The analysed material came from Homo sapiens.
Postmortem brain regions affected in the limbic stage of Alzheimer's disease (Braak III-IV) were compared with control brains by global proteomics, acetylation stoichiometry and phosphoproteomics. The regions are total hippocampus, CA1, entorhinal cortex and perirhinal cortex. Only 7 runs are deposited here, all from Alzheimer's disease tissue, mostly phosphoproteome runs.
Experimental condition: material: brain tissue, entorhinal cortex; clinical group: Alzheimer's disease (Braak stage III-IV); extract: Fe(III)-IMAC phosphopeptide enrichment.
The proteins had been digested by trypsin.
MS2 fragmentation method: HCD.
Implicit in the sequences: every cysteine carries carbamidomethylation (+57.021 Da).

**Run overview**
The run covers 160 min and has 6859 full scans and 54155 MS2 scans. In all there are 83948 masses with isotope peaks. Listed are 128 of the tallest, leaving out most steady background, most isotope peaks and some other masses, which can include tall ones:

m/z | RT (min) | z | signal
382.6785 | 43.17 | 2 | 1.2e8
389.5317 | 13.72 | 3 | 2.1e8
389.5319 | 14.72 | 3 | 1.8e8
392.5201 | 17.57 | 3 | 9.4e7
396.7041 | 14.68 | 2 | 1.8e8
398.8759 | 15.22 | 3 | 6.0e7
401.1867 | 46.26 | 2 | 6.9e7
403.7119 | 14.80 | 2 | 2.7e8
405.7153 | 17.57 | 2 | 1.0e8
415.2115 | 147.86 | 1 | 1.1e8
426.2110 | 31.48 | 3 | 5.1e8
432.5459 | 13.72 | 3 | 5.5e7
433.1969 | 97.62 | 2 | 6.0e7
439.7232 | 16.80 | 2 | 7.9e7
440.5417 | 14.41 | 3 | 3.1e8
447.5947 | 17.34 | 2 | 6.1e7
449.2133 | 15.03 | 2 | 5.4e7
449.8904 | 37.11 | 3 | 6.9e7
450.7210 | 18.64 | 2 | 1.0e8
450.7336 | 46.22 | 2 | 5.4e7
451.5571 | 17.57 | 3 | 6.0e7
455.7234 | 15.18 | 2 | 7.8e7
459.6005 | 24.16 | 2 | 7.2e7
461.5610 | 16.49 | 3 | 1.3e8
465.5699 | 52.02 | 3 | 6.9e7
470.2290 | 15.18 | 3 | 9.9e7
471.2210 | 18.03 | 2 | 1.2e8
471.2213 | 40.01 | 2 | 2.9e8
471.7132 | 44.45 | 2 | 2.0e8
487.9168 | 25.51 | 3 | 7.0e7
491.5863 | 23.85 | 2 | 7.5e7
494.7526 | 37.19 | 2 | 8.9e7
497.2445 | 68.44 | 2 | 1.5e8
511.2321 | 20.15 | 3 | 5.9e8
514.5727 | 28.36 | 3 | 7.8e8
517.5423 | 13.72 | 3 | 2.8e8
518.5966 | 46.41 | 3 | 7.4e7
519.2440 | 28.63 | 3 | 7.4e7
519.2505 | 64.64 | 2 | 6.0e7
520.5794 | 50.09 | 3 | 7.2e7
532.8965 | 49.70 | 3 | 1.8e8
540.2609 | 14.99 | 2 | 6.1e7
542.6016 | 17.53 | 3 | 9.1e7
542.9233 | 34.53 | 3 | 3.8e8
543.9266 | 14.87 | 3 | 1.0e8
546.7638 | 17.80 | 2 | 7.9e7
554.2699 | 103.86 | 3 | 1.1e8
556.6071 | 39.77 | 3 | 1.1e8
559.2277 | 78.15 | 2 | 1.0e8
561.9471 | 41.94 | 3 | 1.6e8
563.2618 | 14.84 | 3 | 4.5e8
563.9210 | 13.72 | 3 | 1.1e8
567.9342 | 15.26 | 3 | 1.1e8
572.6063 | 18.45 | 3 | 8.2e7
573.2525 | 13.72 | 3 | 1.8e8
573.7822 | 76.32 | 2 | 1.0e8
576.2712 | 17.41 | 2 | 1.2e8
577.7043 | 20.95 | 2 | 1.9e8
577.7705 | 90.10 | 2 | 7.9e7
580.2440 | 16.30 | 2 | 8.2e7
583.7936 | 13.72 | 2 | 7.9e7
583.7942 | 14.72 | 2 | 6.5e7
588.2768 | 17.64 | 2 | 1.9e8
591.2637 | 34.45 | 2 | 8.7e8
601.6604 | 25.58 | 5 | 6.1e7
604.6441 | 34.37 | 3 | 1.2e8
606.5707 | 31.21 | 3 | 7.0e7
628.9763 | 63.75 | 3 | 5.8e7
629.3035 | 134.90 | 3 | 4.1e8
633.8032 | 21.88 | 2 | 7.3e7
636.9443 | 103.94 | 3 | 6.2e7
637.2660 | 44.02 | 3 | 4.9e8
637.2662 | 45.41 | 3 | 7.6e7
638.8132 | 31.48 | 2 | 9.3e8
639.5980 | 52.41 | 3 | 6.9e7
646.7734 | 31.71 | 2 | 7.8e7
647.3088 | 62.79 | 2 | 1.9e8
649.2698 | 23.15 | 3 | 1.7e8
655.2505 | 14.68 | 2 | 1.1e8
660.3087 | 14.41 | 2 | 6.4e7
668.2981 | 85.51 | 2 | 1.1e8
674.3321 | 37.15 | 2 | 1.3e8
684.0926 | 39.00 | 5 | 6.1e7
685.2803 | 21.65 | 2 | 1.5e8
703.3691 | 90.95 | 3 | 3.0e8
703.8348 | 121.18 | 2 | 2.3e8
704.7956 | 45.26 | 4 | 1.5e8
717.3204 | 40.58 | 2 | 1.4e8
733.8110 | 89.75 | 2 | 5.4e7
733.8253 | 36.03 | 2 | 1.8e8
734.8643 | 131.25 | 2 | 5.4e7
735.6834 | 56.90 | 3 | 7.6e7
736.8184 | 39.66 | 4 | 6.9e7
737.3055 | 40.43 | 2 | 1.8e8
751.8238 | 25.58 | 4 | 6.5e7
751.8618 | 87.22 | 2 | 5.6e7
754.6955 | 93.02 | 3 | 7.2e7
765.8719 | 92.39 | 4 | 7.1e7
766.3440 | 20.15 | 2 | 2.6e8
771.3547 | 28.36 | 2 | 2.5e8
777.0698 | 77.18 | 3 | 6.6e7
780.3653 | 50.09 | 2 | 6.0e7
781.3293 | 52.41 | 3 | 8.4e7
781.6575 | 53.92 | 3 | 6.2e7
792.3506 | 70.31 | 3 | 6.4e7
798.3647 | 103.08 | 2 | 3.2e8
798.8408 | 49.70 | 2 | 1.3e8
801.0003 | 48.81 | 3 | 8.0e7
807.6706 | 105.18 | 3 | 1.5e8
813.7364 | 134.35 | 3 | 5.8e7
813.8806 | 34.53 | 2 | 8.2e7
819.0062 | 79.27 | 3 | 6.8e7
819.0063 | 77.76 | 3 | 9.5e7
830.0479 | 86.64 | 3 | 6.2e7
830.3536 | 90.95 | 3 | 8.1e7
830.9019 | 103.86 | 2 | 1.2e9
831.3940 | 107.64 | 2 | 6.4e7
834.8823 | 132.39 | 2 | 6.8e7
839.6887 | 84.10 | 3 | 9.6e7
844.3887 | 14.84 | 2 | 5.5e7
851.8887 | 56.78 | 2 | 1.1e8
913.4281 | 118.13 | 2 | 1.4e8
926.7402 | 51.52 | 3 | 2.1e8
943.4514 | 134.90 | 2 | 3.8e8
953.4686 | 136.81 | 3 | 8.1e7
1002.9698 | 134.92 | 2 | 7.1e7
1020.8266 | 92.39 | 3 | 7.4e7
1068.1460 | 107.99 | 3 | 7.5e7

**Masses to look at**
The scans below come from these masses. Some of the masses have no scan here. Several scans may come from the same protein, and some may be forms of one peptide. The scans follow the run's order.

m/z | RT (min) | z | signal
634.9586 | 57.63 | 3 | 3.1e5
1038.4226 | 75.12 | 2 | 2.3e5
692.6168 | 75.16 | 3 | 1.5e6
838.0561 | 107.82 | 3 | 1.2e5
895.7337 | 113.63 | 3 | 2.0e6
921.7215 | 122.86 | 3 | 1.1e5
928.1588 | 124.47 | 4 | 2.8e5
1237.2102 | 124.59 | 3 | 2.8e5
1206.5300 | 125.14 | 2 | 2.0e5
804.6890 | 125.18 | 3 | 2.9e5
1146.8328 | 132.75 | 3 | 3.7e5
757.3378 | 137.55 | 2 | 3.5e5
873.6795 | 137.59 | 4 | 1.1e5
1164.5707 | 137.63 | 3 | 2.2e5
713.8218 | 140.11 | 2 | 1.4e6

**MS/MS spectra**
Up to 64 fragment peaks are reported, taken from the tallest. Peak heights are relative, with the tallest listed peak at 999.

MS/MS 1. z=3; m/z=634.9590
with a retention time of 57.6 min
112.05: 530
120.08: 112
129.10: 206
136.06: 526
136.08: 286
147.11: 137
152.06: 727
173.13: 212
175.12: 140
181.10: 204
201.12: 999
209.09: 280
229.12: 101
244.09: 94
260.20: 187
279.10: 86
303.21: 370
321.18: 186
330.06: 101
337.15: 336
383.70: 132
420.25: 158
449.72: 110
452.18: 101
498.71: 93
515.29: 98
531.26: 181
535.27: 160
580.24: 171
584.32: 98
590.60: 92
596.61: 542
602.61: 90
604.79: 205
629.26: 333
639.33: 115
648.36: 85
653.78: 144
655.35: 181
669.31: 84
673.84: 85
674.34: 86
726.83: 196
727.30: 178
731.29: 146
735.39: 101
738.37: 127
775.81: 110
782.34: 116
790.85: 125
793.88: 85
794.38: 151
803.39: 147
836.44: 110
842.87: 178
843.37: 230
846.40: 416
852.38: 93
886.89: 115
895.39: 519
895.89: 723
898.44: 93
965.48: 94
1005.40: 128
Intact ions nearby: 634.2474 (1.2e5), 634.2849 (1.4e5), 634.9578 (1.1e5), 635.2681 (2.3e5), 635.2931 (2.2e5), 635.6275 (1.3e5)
Proposed peptide: LSEES(+79.97)PSKETSLDVSSK 0.98
Source protein: Microtubule-associated protein 1A (MAP1A, P78559)
Peak labels:
y1-H2O	129.10
y1	147.11
a2	173.13
b2	201.12
y3	321.18
y4	420.25
y5	535.27
y12 2+	639.33
y6	648.36
y13-H3PO4 2+	673.84
y13-H3PO4 2+ isotope	674.34
y7	735.39
y14-H3PO4 2+	738.37
y8	836.44
y15-H2O 2+	842.87
y15-H2O 2+ isotope	843.37
y16-H3PO4 2+	846.40
y16 2+	895.39
y16 2+ isotope	895.89
y9	965.48

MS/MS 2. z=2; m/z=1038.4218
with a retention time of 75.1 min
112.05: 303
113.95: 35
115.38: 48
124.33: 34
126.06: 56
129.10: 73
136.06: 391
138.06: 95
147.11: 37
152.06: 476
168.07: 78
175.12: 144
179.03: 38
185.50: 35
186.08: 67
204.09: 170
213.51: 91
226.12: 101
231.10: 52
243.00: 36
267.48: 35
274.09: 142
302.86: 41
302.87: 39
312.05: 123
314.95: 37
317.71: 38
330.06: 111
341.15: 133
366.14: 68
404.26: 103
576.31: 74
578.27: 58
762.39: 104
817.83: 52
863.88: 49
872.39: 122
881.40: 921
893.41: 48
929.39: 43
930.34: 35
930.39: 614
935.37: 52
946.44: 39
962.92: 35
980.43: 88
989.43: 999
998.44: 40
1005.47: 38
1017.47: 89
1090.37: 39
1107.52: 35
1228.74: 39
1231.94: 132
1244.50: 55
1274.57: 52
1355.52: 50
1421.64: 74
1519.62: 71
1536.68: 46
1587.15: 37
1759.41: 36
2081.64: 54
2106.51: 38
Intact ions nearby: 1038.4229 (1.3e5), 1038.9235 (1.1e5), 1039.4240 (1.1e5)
Proposed peptide: SEPQDFQEADS(+79.97)WGDTKR 0.99
Source protein: Microtubule-associated protein 1A (MAP1A, P78559)
Peak labels:
y1	175.12
internal-PQ	226.12
internal-PQD	341.15
y3	404.26
y5	576.31
y6	762.39
y13 2+	817.83
y15-H3PO4 2+	881.40
y7	929.39
y15 2+	930.39
y8-H3PO4	946.44
precursor-H3PO4 2+	989.43
y9-H3PO4	1017.47
y10	1244.50
y11-H3PO4	1274.57
y11-NH3	1355.52
y12-H3PO4	1421.64
y12	1519.62
y13-H3PO4	1536.68

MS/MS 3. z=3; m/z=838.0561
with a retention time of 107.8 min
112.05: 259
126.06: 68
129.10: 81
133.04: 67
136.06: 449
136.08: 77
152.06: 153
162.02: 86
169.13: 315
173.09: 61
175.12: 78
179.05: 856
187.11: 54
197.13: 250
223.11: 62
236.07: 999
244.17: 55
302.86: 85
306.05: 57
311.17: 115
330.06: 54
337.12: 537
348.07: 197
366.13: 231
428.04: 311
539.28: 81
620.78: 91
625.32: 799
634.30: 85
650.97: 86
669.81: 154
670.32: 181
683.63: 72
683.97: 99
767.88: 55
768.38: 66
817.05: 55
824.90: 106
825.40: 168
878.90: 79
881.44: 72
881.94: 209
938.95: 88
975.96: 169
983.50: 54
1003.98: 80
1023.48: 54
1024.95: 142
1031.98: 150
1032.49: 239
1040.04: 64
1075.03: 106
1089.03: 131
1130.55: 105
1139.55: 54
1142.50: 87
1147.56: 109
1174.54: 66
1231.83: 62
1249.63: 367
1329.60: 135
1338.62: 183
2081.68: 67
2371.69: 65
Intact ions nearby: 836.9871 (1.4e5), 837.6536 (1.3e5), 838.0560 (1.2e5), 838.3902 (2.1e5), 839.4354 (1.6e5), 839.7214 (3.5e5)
Proposed peptide: VPPPRS(+79.97)PQAQEAPVNIDEGLTGC 0.98
Source protein: Microtubule-associated protein 1A (MAP1A, P78559)
Peak labels:
Imm-C(cam)	133.04
a2	169.13
y1	179.05
b2	197.13
y2	236.07
internal-PVN	311.17
y3	337.12
internal-PVNID	539.28
b11 2+	634.30
b12 2+	669.81
b12 2+ isotope	670.32
b14 2+	767.88
b14 2+ isotope	768.38
b15 2+	824.90
b15 2+ isotope	825.40
b16 2+	881.44
b17 2+	938.95
b19-NH3 2+	1023.48
b19 2+	1031.98
b19 2+ isotope	1032.49
b21-NH3 2+	1130.55
y11	1174.54
b12	1338.62

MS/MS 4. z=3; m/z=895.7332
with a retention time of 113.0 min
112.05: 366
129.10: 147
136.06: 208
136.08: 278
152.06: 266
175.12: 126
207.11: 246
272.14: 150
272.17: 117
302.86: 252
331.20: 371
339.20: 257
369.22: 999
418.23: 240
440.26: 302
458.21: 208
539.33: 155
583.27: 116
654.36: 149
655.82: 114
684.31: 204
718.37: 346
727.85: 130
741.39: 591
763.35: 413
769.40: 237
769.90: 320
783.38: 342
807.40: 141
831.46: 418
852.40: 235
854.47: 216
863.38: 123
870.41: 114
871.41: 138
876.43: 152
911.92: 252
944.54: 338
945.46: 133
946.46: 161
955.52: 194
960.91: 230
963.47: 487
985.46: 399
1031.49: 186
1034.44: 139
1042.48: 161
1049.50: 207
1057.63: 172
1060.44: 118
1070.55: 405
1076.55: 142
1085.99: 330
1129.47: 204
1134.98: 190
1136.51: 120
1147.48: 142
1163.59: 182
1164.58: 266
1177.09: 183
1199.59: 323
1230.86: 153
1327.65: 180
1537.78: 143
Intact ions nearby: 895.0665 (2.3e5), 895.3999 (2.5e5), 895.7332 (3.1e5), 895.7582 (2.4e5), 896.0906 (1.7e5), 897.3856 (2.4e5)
Proposed peptide: DRWPEVSPEDT(+79.97)QSLSLSEESPSK as its M+2 isotope 0.55 or DRWPEVS(+79.97)PEDTQSLSLSEESPSK as its M+2 isotope 0.35
Source protein: Microtubule-associated protein 1A (MAP1A, P78559)
Peak labels (top candidate):
y1-H2O	129.10
b2	272.14
y3	331.20
y4	418.23
b3	458.21
b5	684.31
y7	763.35
b6	783.38
b7-H2O	852.40
b7	870.41
b7 isotope	871.41
y8	876.43
y9-H2O	945.46
y9-H2O isotope	946.46
y9	963.47
b18-NH3 2+	1060.44
y10	1076.55
y11	1163.59
y11 isotope	1164.58

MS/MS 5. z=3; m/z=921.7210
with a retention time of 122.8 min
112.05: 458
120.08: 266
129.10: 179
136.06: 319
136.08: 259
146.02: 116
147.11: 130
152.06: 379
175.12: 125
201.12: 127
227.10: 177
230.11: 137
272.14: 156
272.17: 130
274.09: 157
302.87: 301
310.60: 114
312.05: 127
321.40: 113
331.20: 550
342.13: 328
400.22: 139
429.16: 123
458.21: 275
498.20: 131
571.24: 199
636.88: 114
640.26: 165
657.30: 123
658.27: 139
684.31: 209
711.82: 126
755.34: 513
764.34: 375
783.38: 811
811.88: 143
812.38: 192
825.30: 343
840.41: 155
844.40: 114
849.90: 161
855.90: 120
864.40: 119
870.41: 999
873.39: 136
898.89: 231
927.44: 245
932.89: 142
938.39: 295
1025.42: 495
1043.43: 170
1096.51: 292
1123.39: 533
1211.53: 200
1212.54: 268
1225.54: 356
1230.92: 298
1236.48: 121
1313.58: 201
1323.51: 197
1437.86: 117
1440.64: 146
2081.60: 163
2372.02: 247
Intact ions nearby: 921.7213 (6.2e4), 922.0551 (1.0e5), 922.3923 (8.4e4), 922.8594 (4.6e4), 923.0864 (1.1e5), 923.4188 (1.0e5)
Proposed peptide: DRWPEVSPEDTQSLSLS(+79.97)EES(+79.97)PSK 0.99
Source protein: Microtubule-associated protein 1A (MAP1A, P78559)
Peak labels:
y1-H2O	129.10
y1	147.11
internal-SL	201.12
internal-PE	227.10
internal-TQ	230.11
b2	272.14
y3	331.20
internal-PED	342.13
y4-H3PO4	400.22
internal-SPED	429.16
b3	458.21
y4	498.20
internal-PEDTQ	571.24
internal-PEDTQS	658.27
b5	684.31
b12-H2O 2+	711.82
b13-H2O 2+	755.34
b13 2+	764.34
b6	783.38
b14-H2O 2+	811.88
b14-H2O 2+ isotope	812.38
y7-H3PO4	825.30
b15 2+	864.40
b7	870.41
y8-H3PO4	938.39
y9-H3PO4	1025.42
b9	1096.51
y9	1123.39
b10	1211.53
b10 isotope	1212.54
y11-H3PO4	1225.54
y10	1236.48
y11	1323.51
b12	1440.64

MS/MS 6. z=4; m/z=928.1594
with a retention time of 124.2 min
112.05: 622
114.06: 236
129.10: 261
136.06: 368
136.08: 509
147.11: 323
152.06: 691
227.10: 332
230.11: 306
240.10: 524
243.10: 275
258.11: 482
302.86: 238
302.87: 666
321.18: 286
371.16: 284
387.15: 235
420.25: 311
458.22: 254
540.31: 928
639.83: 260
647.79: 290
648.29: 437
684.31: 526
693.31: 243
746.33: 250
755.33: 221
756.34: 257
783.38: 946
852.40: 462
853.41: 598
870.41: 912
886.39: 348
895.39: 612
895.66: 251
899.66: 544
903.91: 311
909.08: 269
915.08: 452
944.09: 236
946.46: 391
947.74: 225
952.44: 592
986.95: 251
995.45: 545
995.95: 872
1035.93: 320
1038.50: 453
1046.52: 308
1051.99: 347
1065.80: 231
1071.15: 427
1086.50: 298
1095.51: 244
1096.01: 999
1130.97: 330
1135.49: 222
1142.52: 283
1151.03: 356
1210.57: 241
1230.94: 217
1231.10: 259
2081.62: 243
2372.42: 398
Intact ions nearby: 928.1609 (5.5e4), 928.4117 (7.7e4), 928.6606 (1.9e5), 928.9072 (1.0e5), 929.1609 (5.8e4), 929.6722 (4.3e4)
Proposed peptide: DRWPEVSPEDT(+79.97)QSLSLSEES(+79.97)PSKETSLDVSSK 0.40 or DRWPEVS(+79.97)PEDTQSLSLSEES(+79.97)PSKETSLDVSSK 0.15 or DRWPEVSPEDT(+79.97)QSLSLSEESPS(+79.97)KETSLDVSSK 0.10 or DRWPEVSPEDT(+79.97)QSLSLSEESPSKETS(+79.97)LDVSSK 0.05
Source protein: Microtubule-associated protein 1A (MAP1A, P78559), if the peptide is right
Peak labels (top candidate):
y1-H2O	129.10
y1	147.11
y3	321.18
y4	420.25
b3	458.22
b11-H3PO4 2+	647.79
b11-H3PO4 2+ isotope	648.29
b5	684.31
b13-H3PO4 2+	755.33
b6	783.38
b7-H2O	852.40
b7	870.41
y16-H2O 2+	886.39
y16 2+	895.39
y18-H3PO4 2+	946.46
y18-NH3 2+	986.95
y18 2+	995.45
y18 2+ isotope	995.95
y20-H3PO4 2+	1046.52
y19 2+	1051.99
y20-H2O 2+	1086.50
y20 2+	1095.51
y21-NH3 2+	1151.03

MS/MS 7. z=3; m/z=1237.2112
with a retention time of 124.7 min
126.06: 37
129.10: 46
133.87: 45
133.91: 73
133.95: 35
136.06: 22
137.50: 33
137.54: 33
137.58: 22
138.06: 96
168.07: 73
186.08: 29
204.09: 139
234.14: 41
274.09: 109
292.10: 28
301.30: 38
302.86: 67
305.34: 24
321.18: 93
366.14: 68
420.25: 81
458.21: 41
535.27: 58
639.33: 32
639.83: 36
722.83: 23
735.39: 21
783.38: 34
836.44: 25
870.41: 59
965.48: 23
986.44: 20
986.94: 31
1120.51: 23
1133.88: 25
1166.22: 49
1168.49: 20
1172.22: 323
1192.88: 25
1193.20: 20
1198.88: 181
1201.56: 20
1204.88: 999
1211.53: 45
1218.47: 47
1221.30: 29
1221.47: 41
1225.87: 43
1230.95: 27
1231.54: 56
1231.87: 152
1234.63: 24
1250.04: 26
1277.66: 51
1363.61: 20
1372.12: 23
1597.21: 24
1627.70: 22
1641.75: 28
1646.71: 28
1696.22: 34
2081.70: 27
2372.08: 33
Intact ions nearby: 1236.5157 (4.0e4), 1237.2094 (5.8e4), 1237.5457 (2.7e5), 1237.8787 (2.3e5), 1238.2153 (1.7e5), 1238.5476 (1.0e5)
Proposed peptide: DRWPEVSPEDTQSLS(+79.97)LSEES(+79.97)PSKETSLDVSSK 0.45 or DRWPEVSPEDTQSLSLS(+79.97)EES(+79.97)PSKETSLDVSSK 0.35 or DRWPEVSPEDTQS(+79.97)LSLSEES(+79.97)PSKETSLDVSSK 0.05
Source protein: Microtubule-associated protein 1A (MAP1A, P78559)
Peak labels (top candidate):
y1-H2O	129.10
y2	234.14
y3	321.18
y4	420.25
b3	458.21
y5	535.27
y12 2+	639.33
y12 2+ isotope	639.83
y13 2+	722.83
y7	735.39
b6	783.38
y8	836.44
b7	870.41
y9	965.48
y18-H3PO4 2+	986.44
y18-H3PO4 2+ isotope	986.94
b10	1211.53
y22 2+	1250.04
y12	1277.66

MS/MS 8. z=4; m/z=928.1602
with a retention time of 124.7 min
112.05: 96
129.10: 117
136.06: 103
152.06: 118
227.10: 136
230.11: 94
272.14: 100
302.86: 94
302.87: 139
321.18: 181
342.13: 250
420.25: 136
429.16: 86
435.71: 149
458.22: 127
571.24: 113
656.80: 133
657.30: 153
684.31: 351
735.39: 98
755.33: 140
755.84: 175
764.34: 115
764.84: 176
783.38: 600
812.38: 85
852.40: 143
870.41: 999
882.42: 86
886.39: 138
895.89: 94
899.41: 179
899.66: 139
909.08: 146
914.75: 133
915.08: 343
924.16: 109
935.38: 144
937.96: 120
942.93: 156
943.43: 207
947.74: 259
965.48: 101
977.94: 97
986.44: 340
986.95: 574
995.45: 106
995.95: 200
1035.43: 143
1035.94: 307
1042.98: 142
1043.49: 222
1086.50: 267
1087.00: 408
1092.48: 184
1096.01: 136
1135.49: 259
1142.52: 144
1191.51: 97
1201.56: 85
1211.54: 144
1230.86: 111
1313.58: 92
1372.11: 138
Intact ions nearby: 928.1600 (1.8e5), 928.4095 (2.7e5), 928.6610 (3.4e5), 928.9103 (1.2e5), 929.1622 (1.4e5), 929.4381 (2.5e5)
Relative to scan 5, this peptide measures about 946.47 Da heavier. The peaks in common include scan 5's b2, b3, b5, b6, b7, b10 and b13 2+.
Proposed peptide: DRWPEVSPEDTQSLSLSEES(+79.97)PS(+79.97)KETSLDVSSK 0.60 or DRWPEVSPEDTQSLSLS(+79.97)EES(+79.97)PSKETSLDVSSK 0.30 or DRWPEVSPEDTQSLSLS(+79.97)EESPS(+79.97)KETSLDVSSK 0.10
Source protein: Microtubule-associated protein 1A (MAP1A, P78559)
Peak labels (top candidate):
y1-H2O	129.10
internal-PE	227.10
internal-TQ	230.11
b2	272.14
y3	321.18
internal-PED	342.13
y4	420.25
internal-SPED	429.16
b7 2+	435.71
b3	458.22
internal-PEDTQ	571.24
b11 2+	656.80
b11 2+ isotope	657.30
b5	684.31
y7	735.39
b13-H2O 2+	755.33
b13-H2O 2+ isotope	755.84
b13 2+	764.34
b13 2+ isotope	764.84
b6	783.38
b7-H2O	852.40
b7	870.41
y16-H3PO4 2+	886.39
y16 2+	935.38
y17-H3PO4 2+	942.93
y17-H3PO4 2+ isotope	943.43
y9	965.48
y18-H3PO4 2+	986.44
y18-H3PO4 2+ isotope	986.95
y18 2+	1035.43
y18 2+ isotope	1035.94
y19-H3PO4 2+	1042.98
y19-H3PO4 2+ isotope	1043.49
y20-H3PO4 2+	1086.50
y20-H3PO4 2+ isotope	1087.00
y20 2+	1135.49
b10	1211.54

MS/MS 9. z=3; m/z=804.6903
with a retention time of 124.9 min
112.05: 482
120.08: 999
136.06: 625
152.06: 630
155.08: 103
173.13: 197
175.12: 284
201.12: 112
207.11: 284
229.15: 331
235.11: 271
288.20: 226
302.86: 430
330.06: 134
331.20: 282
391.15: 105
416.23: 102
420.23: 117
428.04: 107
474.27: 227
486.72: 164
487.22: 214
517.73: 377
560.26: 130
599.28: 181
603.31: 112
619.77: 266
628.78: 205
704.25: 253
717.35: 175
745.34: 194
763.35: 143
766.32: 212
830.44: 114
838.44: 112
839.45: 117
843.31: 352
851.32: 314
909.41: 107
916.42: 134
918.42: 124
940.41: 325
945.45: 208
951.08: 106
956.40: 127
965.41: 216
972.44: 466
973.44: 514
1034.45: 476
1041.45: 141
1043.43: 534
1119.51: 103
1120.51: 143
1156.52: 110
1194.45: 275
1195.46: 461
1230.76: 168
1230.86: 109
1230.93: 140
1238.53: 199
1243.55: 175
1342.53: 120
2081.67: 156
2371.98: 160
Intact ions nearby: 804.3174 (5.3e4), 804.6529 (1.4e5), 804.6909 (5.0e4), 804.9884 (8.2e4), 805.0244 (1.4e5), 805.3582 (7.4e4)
Proposed peptide: WPEVSPEDTQSLSLSEES(+79.97)PSK 0.85 or WPEVSPEDTQSLSLS(+79.97)EESPSK 0.05
Source protein: Microtubule-associated protein 1A (MAP1A, P78559)
Peak labels (top candidate):
y3	331.20
b5	599.28
y7-H3PO4	745.34
y7	843.31
b8	940.41
y9-H3PO4	945.45
y8	956.40
b9	1041.45
y9	1043.43
y10	1156.52
b11-H2O	1238.53
y11	1243.55

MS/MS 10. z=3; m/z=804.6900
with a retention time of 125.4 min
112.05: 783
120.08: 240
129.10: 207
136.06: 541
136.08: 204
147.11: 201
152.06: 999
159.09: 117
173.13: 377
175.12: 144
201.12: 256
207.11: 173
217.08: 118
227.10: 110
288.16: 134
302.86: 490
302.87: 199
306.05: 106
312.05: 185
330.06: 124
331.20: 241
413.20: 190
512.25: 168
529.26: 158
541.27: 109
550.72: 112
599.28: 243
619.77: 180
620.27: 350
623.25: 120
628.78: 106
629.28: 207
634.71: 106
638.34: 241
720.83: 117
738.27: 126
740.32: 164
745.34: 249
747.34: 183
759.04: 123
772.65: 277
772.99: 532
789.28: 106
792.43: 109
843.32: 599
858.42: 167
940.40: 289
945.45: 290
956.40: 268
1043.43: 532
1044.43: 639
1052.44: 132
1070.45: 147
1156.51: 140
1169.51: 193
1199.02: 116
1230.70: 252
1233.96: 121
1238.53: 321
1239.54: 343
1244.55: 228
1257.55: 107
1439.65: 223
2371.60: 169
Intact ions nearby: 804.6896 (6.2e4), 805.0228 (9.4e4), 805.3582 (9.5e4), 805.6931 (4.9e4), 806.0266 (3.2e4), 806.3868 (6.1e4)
Same precursor as scan 9. The peaks in common include scan 9's b5, b8, y3, y7, y8, y9 and y10.
Proposed peptide: WPEVSPEDTQSLSLSEES(+79.97)PSK 0.98
Source protein: Microtubule-associated protein 1A (MAP1A, P78559)
Peak labels:
y1-H2O	129.10
y1	147.11
Imm-W	159.09
internal-SLS	288.16
y3	331.20
internal-PEVS	413.20
b4	512.25
y5-H3PO4	529.26
b5	599.28
y6-H2O	738.27
y7-H3PO4	745.34
y7	843.32
y8-H3PO4	858.42
b8	940.40
y9-H3PO4	945.45
y8	956.40
y9	1043.43
y9 isotope	1044.43
y10	1156.51
b10	1169.51
b11-H2O	1238.53
b11-H2O isotope	1239.54

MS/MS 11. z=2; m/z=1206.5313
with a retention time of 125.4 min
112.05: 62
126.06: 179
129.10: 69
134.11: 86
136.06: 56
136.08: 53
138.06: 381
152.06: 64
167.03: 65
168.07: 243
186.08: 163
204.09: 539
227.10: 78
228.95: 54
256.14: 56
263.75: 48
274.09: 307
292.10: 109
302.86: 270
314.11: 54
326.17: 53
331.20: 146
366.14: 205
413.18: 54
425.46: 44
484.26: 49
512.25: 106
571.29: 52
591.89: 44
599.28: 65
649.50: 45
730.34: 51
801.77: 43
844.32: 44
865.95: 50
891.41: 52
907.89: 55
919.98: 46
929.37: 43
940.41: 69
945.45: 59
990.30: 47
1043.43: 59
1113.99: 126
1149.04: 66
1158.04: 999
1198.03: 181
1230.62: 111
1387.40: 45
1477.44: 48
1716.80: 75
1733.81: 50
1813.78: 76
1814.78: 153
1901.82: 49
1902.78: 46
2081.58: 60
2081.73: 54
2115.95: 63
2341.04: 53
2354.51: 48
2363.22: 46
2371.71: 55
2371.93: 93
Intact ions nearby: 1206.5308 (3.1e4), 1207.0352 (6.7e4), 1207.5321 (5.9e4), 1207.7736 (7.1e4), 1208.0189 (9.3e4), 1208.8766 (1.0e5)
The same neutral mass as scan 10, at another charge and at about the same time. Recurring here: scan 10's b4, b5, b8, y3 and y9.
Proposed peptide: WPEVSPEDTQSLSLSEES(+79.97)PSK 0.75 or WPEVSPEDTQSLSLS(+79.97)EESPSK 0.10
Source protein: Microtubule-associated protein 1A (MAP1A, P78559)
Peak labels (top candidate):
y1-H2O	129.10
a2	256.14
y3	331.20
b3	413.18
a4	484.26
b4	512.25
a5	571.29
b5	599.28
b8	940.41
y9-H3PO4	945.45
y9	1043.43
precursor-NH3 2+	1198.03
y16	1813.78
y16 isotope	1814.78

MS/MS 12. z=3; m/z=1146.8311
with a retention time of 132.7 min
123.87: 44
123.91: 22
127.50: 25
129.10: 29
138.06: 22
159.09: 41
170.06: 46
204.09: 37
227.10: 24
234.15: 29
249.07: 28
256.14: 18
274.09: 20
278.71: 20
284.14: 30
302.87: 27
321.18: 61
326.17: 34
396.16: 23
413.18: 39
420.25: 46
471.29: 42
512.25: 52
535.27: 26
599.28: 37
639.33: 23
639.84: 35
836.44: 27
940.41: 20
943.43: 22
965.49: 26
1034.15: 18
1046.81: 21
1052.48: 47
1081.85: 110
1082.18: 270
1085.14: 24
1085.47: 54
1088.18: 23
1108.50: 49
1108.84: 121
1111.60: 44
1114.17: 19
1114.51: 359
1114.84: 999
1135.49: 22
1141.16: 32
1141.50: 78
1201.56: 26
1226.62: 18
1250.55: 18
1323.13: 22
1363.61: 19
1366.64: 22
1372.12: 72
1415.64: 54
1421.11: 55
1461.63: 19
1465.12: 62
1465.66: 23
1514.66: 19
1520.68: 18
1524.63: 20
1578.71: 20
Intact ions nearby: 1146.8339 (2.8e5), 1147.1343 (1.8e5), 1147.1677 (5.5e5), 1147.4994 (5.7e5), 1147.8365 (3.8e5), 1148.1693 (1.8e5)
Proposed peptide: WPEVSPEDTQS(+79.97)LSLSEES(+79.97)PSKETSLDVSSK 0.20 or WPEVSPEDTQSLSLS(+79.97)EES(+79.97)PSKETSLDVSSK 0.20 or WPEVSPEDTQSLS(+79.97)LSEES(+79.97)PSKETSLDVSSK 0.20 or WPEVSPEDTQSLSLSEES(+79.97)PS(+79.97)KETSLDVSSK 0.15
Source protein: Microtubule-associated protein 1A (MAP1A, P78559), if the peptide is right
Peak labels (top candidate):
y1-H2O	129.10
Imm-W	159.09
y2	234.15
a2	256.14
b2	284.14
y3	321.18
b3	413.18
y4	420.25
b4	512.25
y5	535.27
b5	599.28
y12 2+	639.33
y12 2+ isotope	639.84
y8	836.44
b8	940.41
y9	965.49
precursor-H3PO4 3+	1114.17
y20 2+	1135.49
precursor-NH3 3+	1141.16
precursor-NH3 3+ isotope	1141.50

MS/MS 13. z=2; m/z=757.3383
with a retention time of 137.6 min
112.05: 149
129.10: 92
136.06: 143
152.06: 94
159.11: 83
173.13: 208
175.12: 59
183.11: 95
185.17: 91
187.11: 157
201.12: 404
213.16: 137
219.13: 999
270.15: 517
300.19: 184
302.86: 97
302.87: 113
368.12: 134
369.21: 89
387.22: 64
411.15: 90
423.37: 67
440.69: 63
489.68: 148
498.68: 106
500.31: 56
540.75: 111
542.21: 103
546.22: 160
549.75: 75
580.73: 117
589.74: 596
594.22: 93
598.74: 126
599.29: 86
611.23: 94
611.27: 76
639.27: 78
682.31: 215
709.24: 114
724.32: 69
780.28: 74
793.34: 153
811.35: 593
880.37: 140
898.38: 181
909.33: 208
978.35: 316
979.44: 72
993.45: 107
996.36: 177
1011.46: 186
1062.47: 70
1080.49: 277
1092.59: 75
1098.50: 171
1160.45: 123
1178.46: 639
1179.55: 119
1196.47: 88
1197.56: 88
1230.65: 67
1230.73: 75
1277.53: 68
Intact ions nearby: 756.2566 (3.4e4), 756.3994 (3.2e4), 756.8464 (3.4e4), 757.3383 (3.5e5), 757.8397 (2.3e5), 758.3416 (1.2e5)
Proposed peptide: S(+79.97)LSPEDAESLSVLS 0.75 or SLS(+79.97)PEDAESLSVLS 0.25
Source protein: Microtubule-associated protein 1A (MAP1A, P78559)
Peak labels (top candidate):
internal-SV-CO	159.11
b2-H3PO4	183.11
internal-VL-CO	185.17
internal-SV	187.11
y2-H2O	201.12
internal-VL	213.16
y2	219.13
b3-H3PO4	270.15
y3-H2O	300.19
b3	368.12
y4-H2O	387.22
y5-H2O	500.31
internal-PEDAE	542.21
b5	594.22
b6-H3PO4	611.27
b7-H3PO4	682.31
b6	709.24
b7	780.28
b8-H3PO4	811.35
b9-H3PO4	898.38
b8	909.33
b9-H2O	978.35
b9	996.36
b10-H3PO4	1011.46
b11-H3PO4	1098.50
b11-H2O	1178.46
b11	1196.47
b12-H3PO4	1197.56
b12-H2O	1277.53

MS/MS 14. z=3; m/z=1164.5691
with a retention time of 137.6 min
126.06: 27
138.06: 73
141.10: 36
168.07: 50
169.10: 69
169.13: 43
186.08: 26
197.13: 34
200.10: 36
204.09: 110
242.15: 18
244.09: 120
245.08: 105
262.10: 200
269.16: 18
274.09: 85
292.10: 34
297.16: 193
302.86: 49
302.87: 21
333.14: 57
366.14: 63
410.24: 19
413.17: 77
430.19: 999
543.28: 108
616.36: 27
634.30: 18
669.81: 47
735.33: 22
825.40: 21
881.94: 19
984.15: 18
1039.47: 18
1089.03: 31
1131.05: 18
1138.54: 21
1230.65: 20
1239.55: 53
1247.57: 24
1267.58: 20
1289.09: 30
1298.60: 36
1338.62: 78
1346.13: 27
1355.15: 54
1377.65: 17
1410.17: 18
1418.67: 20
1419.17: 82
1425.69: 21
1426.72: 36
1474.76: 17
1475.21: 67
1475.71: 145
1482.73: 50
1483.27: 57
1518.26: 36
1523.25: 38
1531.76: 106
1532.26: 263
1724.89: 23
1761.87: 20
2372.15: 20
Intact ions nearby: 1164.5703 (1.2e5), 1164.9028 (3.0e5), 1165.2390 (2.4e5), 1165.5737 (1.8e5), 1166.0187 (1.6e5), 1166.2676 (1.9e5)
Relative to scan 3, this peptide measures about 979.54 Da heavier. The peaks in common include scan 3's b2, b11 2+, b12 and b12 2+.
Proposed peptide: VPPPRS(+79.97)PQAQEAPVNIDEGLTGCTIQLLPAQD 0.90
Source protein: Microtubule-associated protein 1A (MAP1A, P78559)
Peak labels:
internal-AP-CO	141.10
internal-AP	169.10
a2	169.13
b2	197.13
internal-QA	200.10
internal-IQ	242.15
y2-H2O	244.09
y2-NH3	245.08
y2	262.10
internal-PQA	297.16
y3	333.14
internal-LPAQ	410.24
y4-NH3	413.17
y4	430.19
y5	543.28
b6-H3PO4	616.36
b11 2+	634.30
b12 2+	669.81
b10	1138.54
b23 2+	1247.57
b11	1267.58
b24-H2O 2+	1289.09
b12	1338.62
b25-NH3 2+	1346.13
b26-NH3 2+	1410.17
b26 2+	1418.67
b27 2+	1475.21
b27 2+ isotope	1475.71
b28-NH3 2+	1523.25
b28 2+	1531.76
b28 2+ isotope	1532.26
b16	1761.87

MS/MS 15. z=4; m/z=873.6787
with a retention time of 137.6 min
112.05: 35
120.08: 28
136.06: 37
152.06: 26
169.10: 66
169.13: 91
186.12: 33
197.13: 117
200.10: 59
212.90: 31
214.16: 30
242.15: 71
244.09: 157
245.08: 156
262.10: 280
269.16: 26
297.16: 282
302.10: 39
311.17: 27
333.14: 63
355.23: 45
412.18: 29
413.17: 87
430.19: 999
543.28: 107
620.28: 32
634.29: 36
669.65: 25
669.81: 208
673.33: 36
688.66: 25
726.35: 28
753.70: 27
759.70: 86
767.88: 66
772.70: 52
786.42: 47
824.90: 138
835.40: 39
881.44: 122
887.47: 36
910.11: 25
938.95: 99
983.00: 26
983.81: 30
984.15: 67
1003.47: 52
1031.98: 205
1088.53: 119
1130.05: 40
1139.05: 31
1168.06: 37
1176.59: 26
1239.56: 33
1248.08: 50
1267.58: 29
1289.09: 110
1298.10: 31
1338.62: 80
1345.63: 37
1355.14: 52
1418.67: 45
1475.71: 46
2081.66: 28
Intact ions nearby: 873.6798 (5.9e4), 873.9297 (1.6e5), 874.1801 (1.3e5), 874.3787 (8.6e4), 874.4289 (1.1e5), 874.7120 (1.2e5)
The same neutral mass as scan 14, at another charge and at about the same time. Recurring here: that scan's b11 2+, b12, b12 2+, b26 2+, y2, y3, y4 and y5.
Proposed peptide: VPPPRS(+79.97)PQAQEAPVNIDEGLTGCTIQLLPAQD 0.98
Source protein: Microtubule-associated protein 1A (MAP1A, P78559)
Peak labels:
internal-AP	169.10
a2	169.13
b2	197.13
internal-QA	200.10
internal-IQ-CO	214.16
internal-IQ	242.15
y2-H2O	244.09
y2-NH3	245.08
y2	262.10
internal-PQA	297.16
internal-DEG	302.10
internal-PVN	311.17
y3	333.14
internal-IQL	355.23
y4-H2O	412.18
y4-NH3	413.17
y4	430.19
y5	543.28
b11 2+	634.29
b12 2+	669.81
b14 2+	767.88
b15 2+	824.90
b16 2+	881.44
b17 2+	938.95
b19-H3PO4 2+	983.00
b18 2+	1003.47
b19 2+	1031.98
b20 2+	1088.53
b21-H2O 2+	1130.05
b21 2+	1139.05
b11	1267.58
b24-H2O 2+	1289.09
b24 2+	1298.10
b12	1338.62
b25-H2O 2+	1345.63
b26 2+	1418.67

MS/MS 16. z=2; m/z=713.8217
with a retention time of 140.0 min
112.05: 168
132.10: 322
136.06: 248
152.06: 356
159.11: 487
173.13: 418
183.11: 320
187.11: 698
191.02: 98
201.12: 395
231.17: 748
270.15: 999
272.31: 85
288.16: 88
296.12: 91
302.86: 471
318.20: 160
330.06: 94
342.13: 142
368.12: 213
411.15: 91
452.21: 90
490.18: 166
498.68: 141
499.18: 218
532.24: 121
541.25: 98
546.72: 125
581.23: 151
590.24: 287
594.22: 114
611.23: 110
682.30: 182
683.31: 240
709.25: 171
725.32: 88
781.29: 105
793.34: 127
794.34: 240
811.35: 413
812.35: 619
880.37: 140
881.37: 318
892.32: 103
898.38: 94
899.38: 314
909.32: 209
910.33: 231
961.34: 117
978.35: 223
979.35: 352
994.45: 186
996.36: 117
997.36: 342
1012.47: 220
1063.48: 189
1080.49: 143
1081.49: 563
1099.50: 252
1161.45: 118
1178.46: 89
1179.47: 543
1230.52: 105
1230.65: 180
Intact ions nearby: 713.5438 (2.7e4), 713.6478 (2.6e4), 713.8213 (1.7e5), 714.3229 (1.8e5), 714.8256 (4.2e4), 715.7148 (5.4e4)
Proposed peptide: SLS(+79.97)PEDAESLSVL 0.98
Source protein: Microtubule-associated protein 1A (MAP1A, P78559)
Peak labels:
y1	132.10
a2	173.13
b2-H2O	183.11
b2	201.12
y2	231.17
b3-H3PO4	270.15
internal-SLS	288.16
y3	318.20
internal-PED	342.13
b3	368.12
b5	594.22
b7-H3PO4	682.30
b6	709.25
b8-H3PO4	811.35
b9-H3PO4	898.38
b8	909.32
b8 isotope	910.33
b9-H2O	978.35
b9	996.36
b11-H2O	1178.46

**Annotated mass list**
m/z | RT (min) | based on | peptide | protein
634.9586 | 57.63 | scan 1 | LSEES(+79.97)PSKETSLDVSSK | MAP1A
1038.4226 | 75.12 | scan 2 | SEPQDFQEADS(+79.97)WGDTKR | MAP1A
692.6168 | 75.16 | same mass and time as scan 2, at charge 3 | SEPQDFQEADS(+79.97)WGDTKR | MAP1A
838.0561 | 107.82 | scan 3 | VPPPRS(+79.97)PQAQEAPVNIDEGLTGC | MAP1A
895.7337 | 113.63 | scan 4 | DRWPEVSPEDT(+79.97)QSLSLSEESPSK as its M+2 isotope (site uncertain) | MAP1A
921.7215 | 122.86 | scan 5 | DRWPEVSPEDTQSLSLS(+79.97)EES(+79.97)PSK | MAP1A
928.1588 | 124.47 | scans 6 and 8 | DRWPEVSPEDTQSLSLSEES(+79.97)PS(+79.97)KETSLDVSSK (site uncertain) | MAP1A
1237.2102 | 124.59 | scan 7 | DRWPEVSPEDTQSLS(+79.97)LSEES(+79.97)PSKETSLDVSSK (site uncertain) | MAP1A
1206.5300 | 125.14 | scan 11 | WPEVSPEDTQSLSLSEES(+79.97)PSK (site uncertain) | MAP1A
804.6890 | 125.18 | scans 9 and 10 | WPEVSPEDTQSLSLSEES(+79.97)PSK | MAP1A
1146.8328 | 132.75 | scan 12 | WPEVSPEDTQS(+79.97)LSLSEES(+79.97)PSKETSLDVSSK (only a guess) | MAP1A, if the peptide is right
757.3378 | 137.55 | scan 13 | S(+79.97)LSPEDAESLSVLS (site uncertain) | MAP1A
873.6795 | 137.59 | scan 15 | VPPPRS(+79.97)PQAQEAPVNIDEGLTGCTIQLLPAQD | MAP1A
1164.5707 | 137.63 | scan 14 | VPPPRS(+79.97)PQAQEAPVNIDEGLTGCTIQLLPAQD | MAP1A
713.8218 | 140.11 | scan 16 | SLS(+79.97)PEDAESLSVL | MAP1A

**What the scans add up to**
- Scans 1, 2, 3, 4, 5, 7, 8, 9, 10, 11, 13, 14, 15 and 16: 9 peptides of Microtubule-associated protein 1A (MAP1A, P78559). These scans cover residues 1019-1035, 1064-1095, 1144-1157 and 1184-1215 of its 2803 residues. Scans 6 and 12 may belong here too.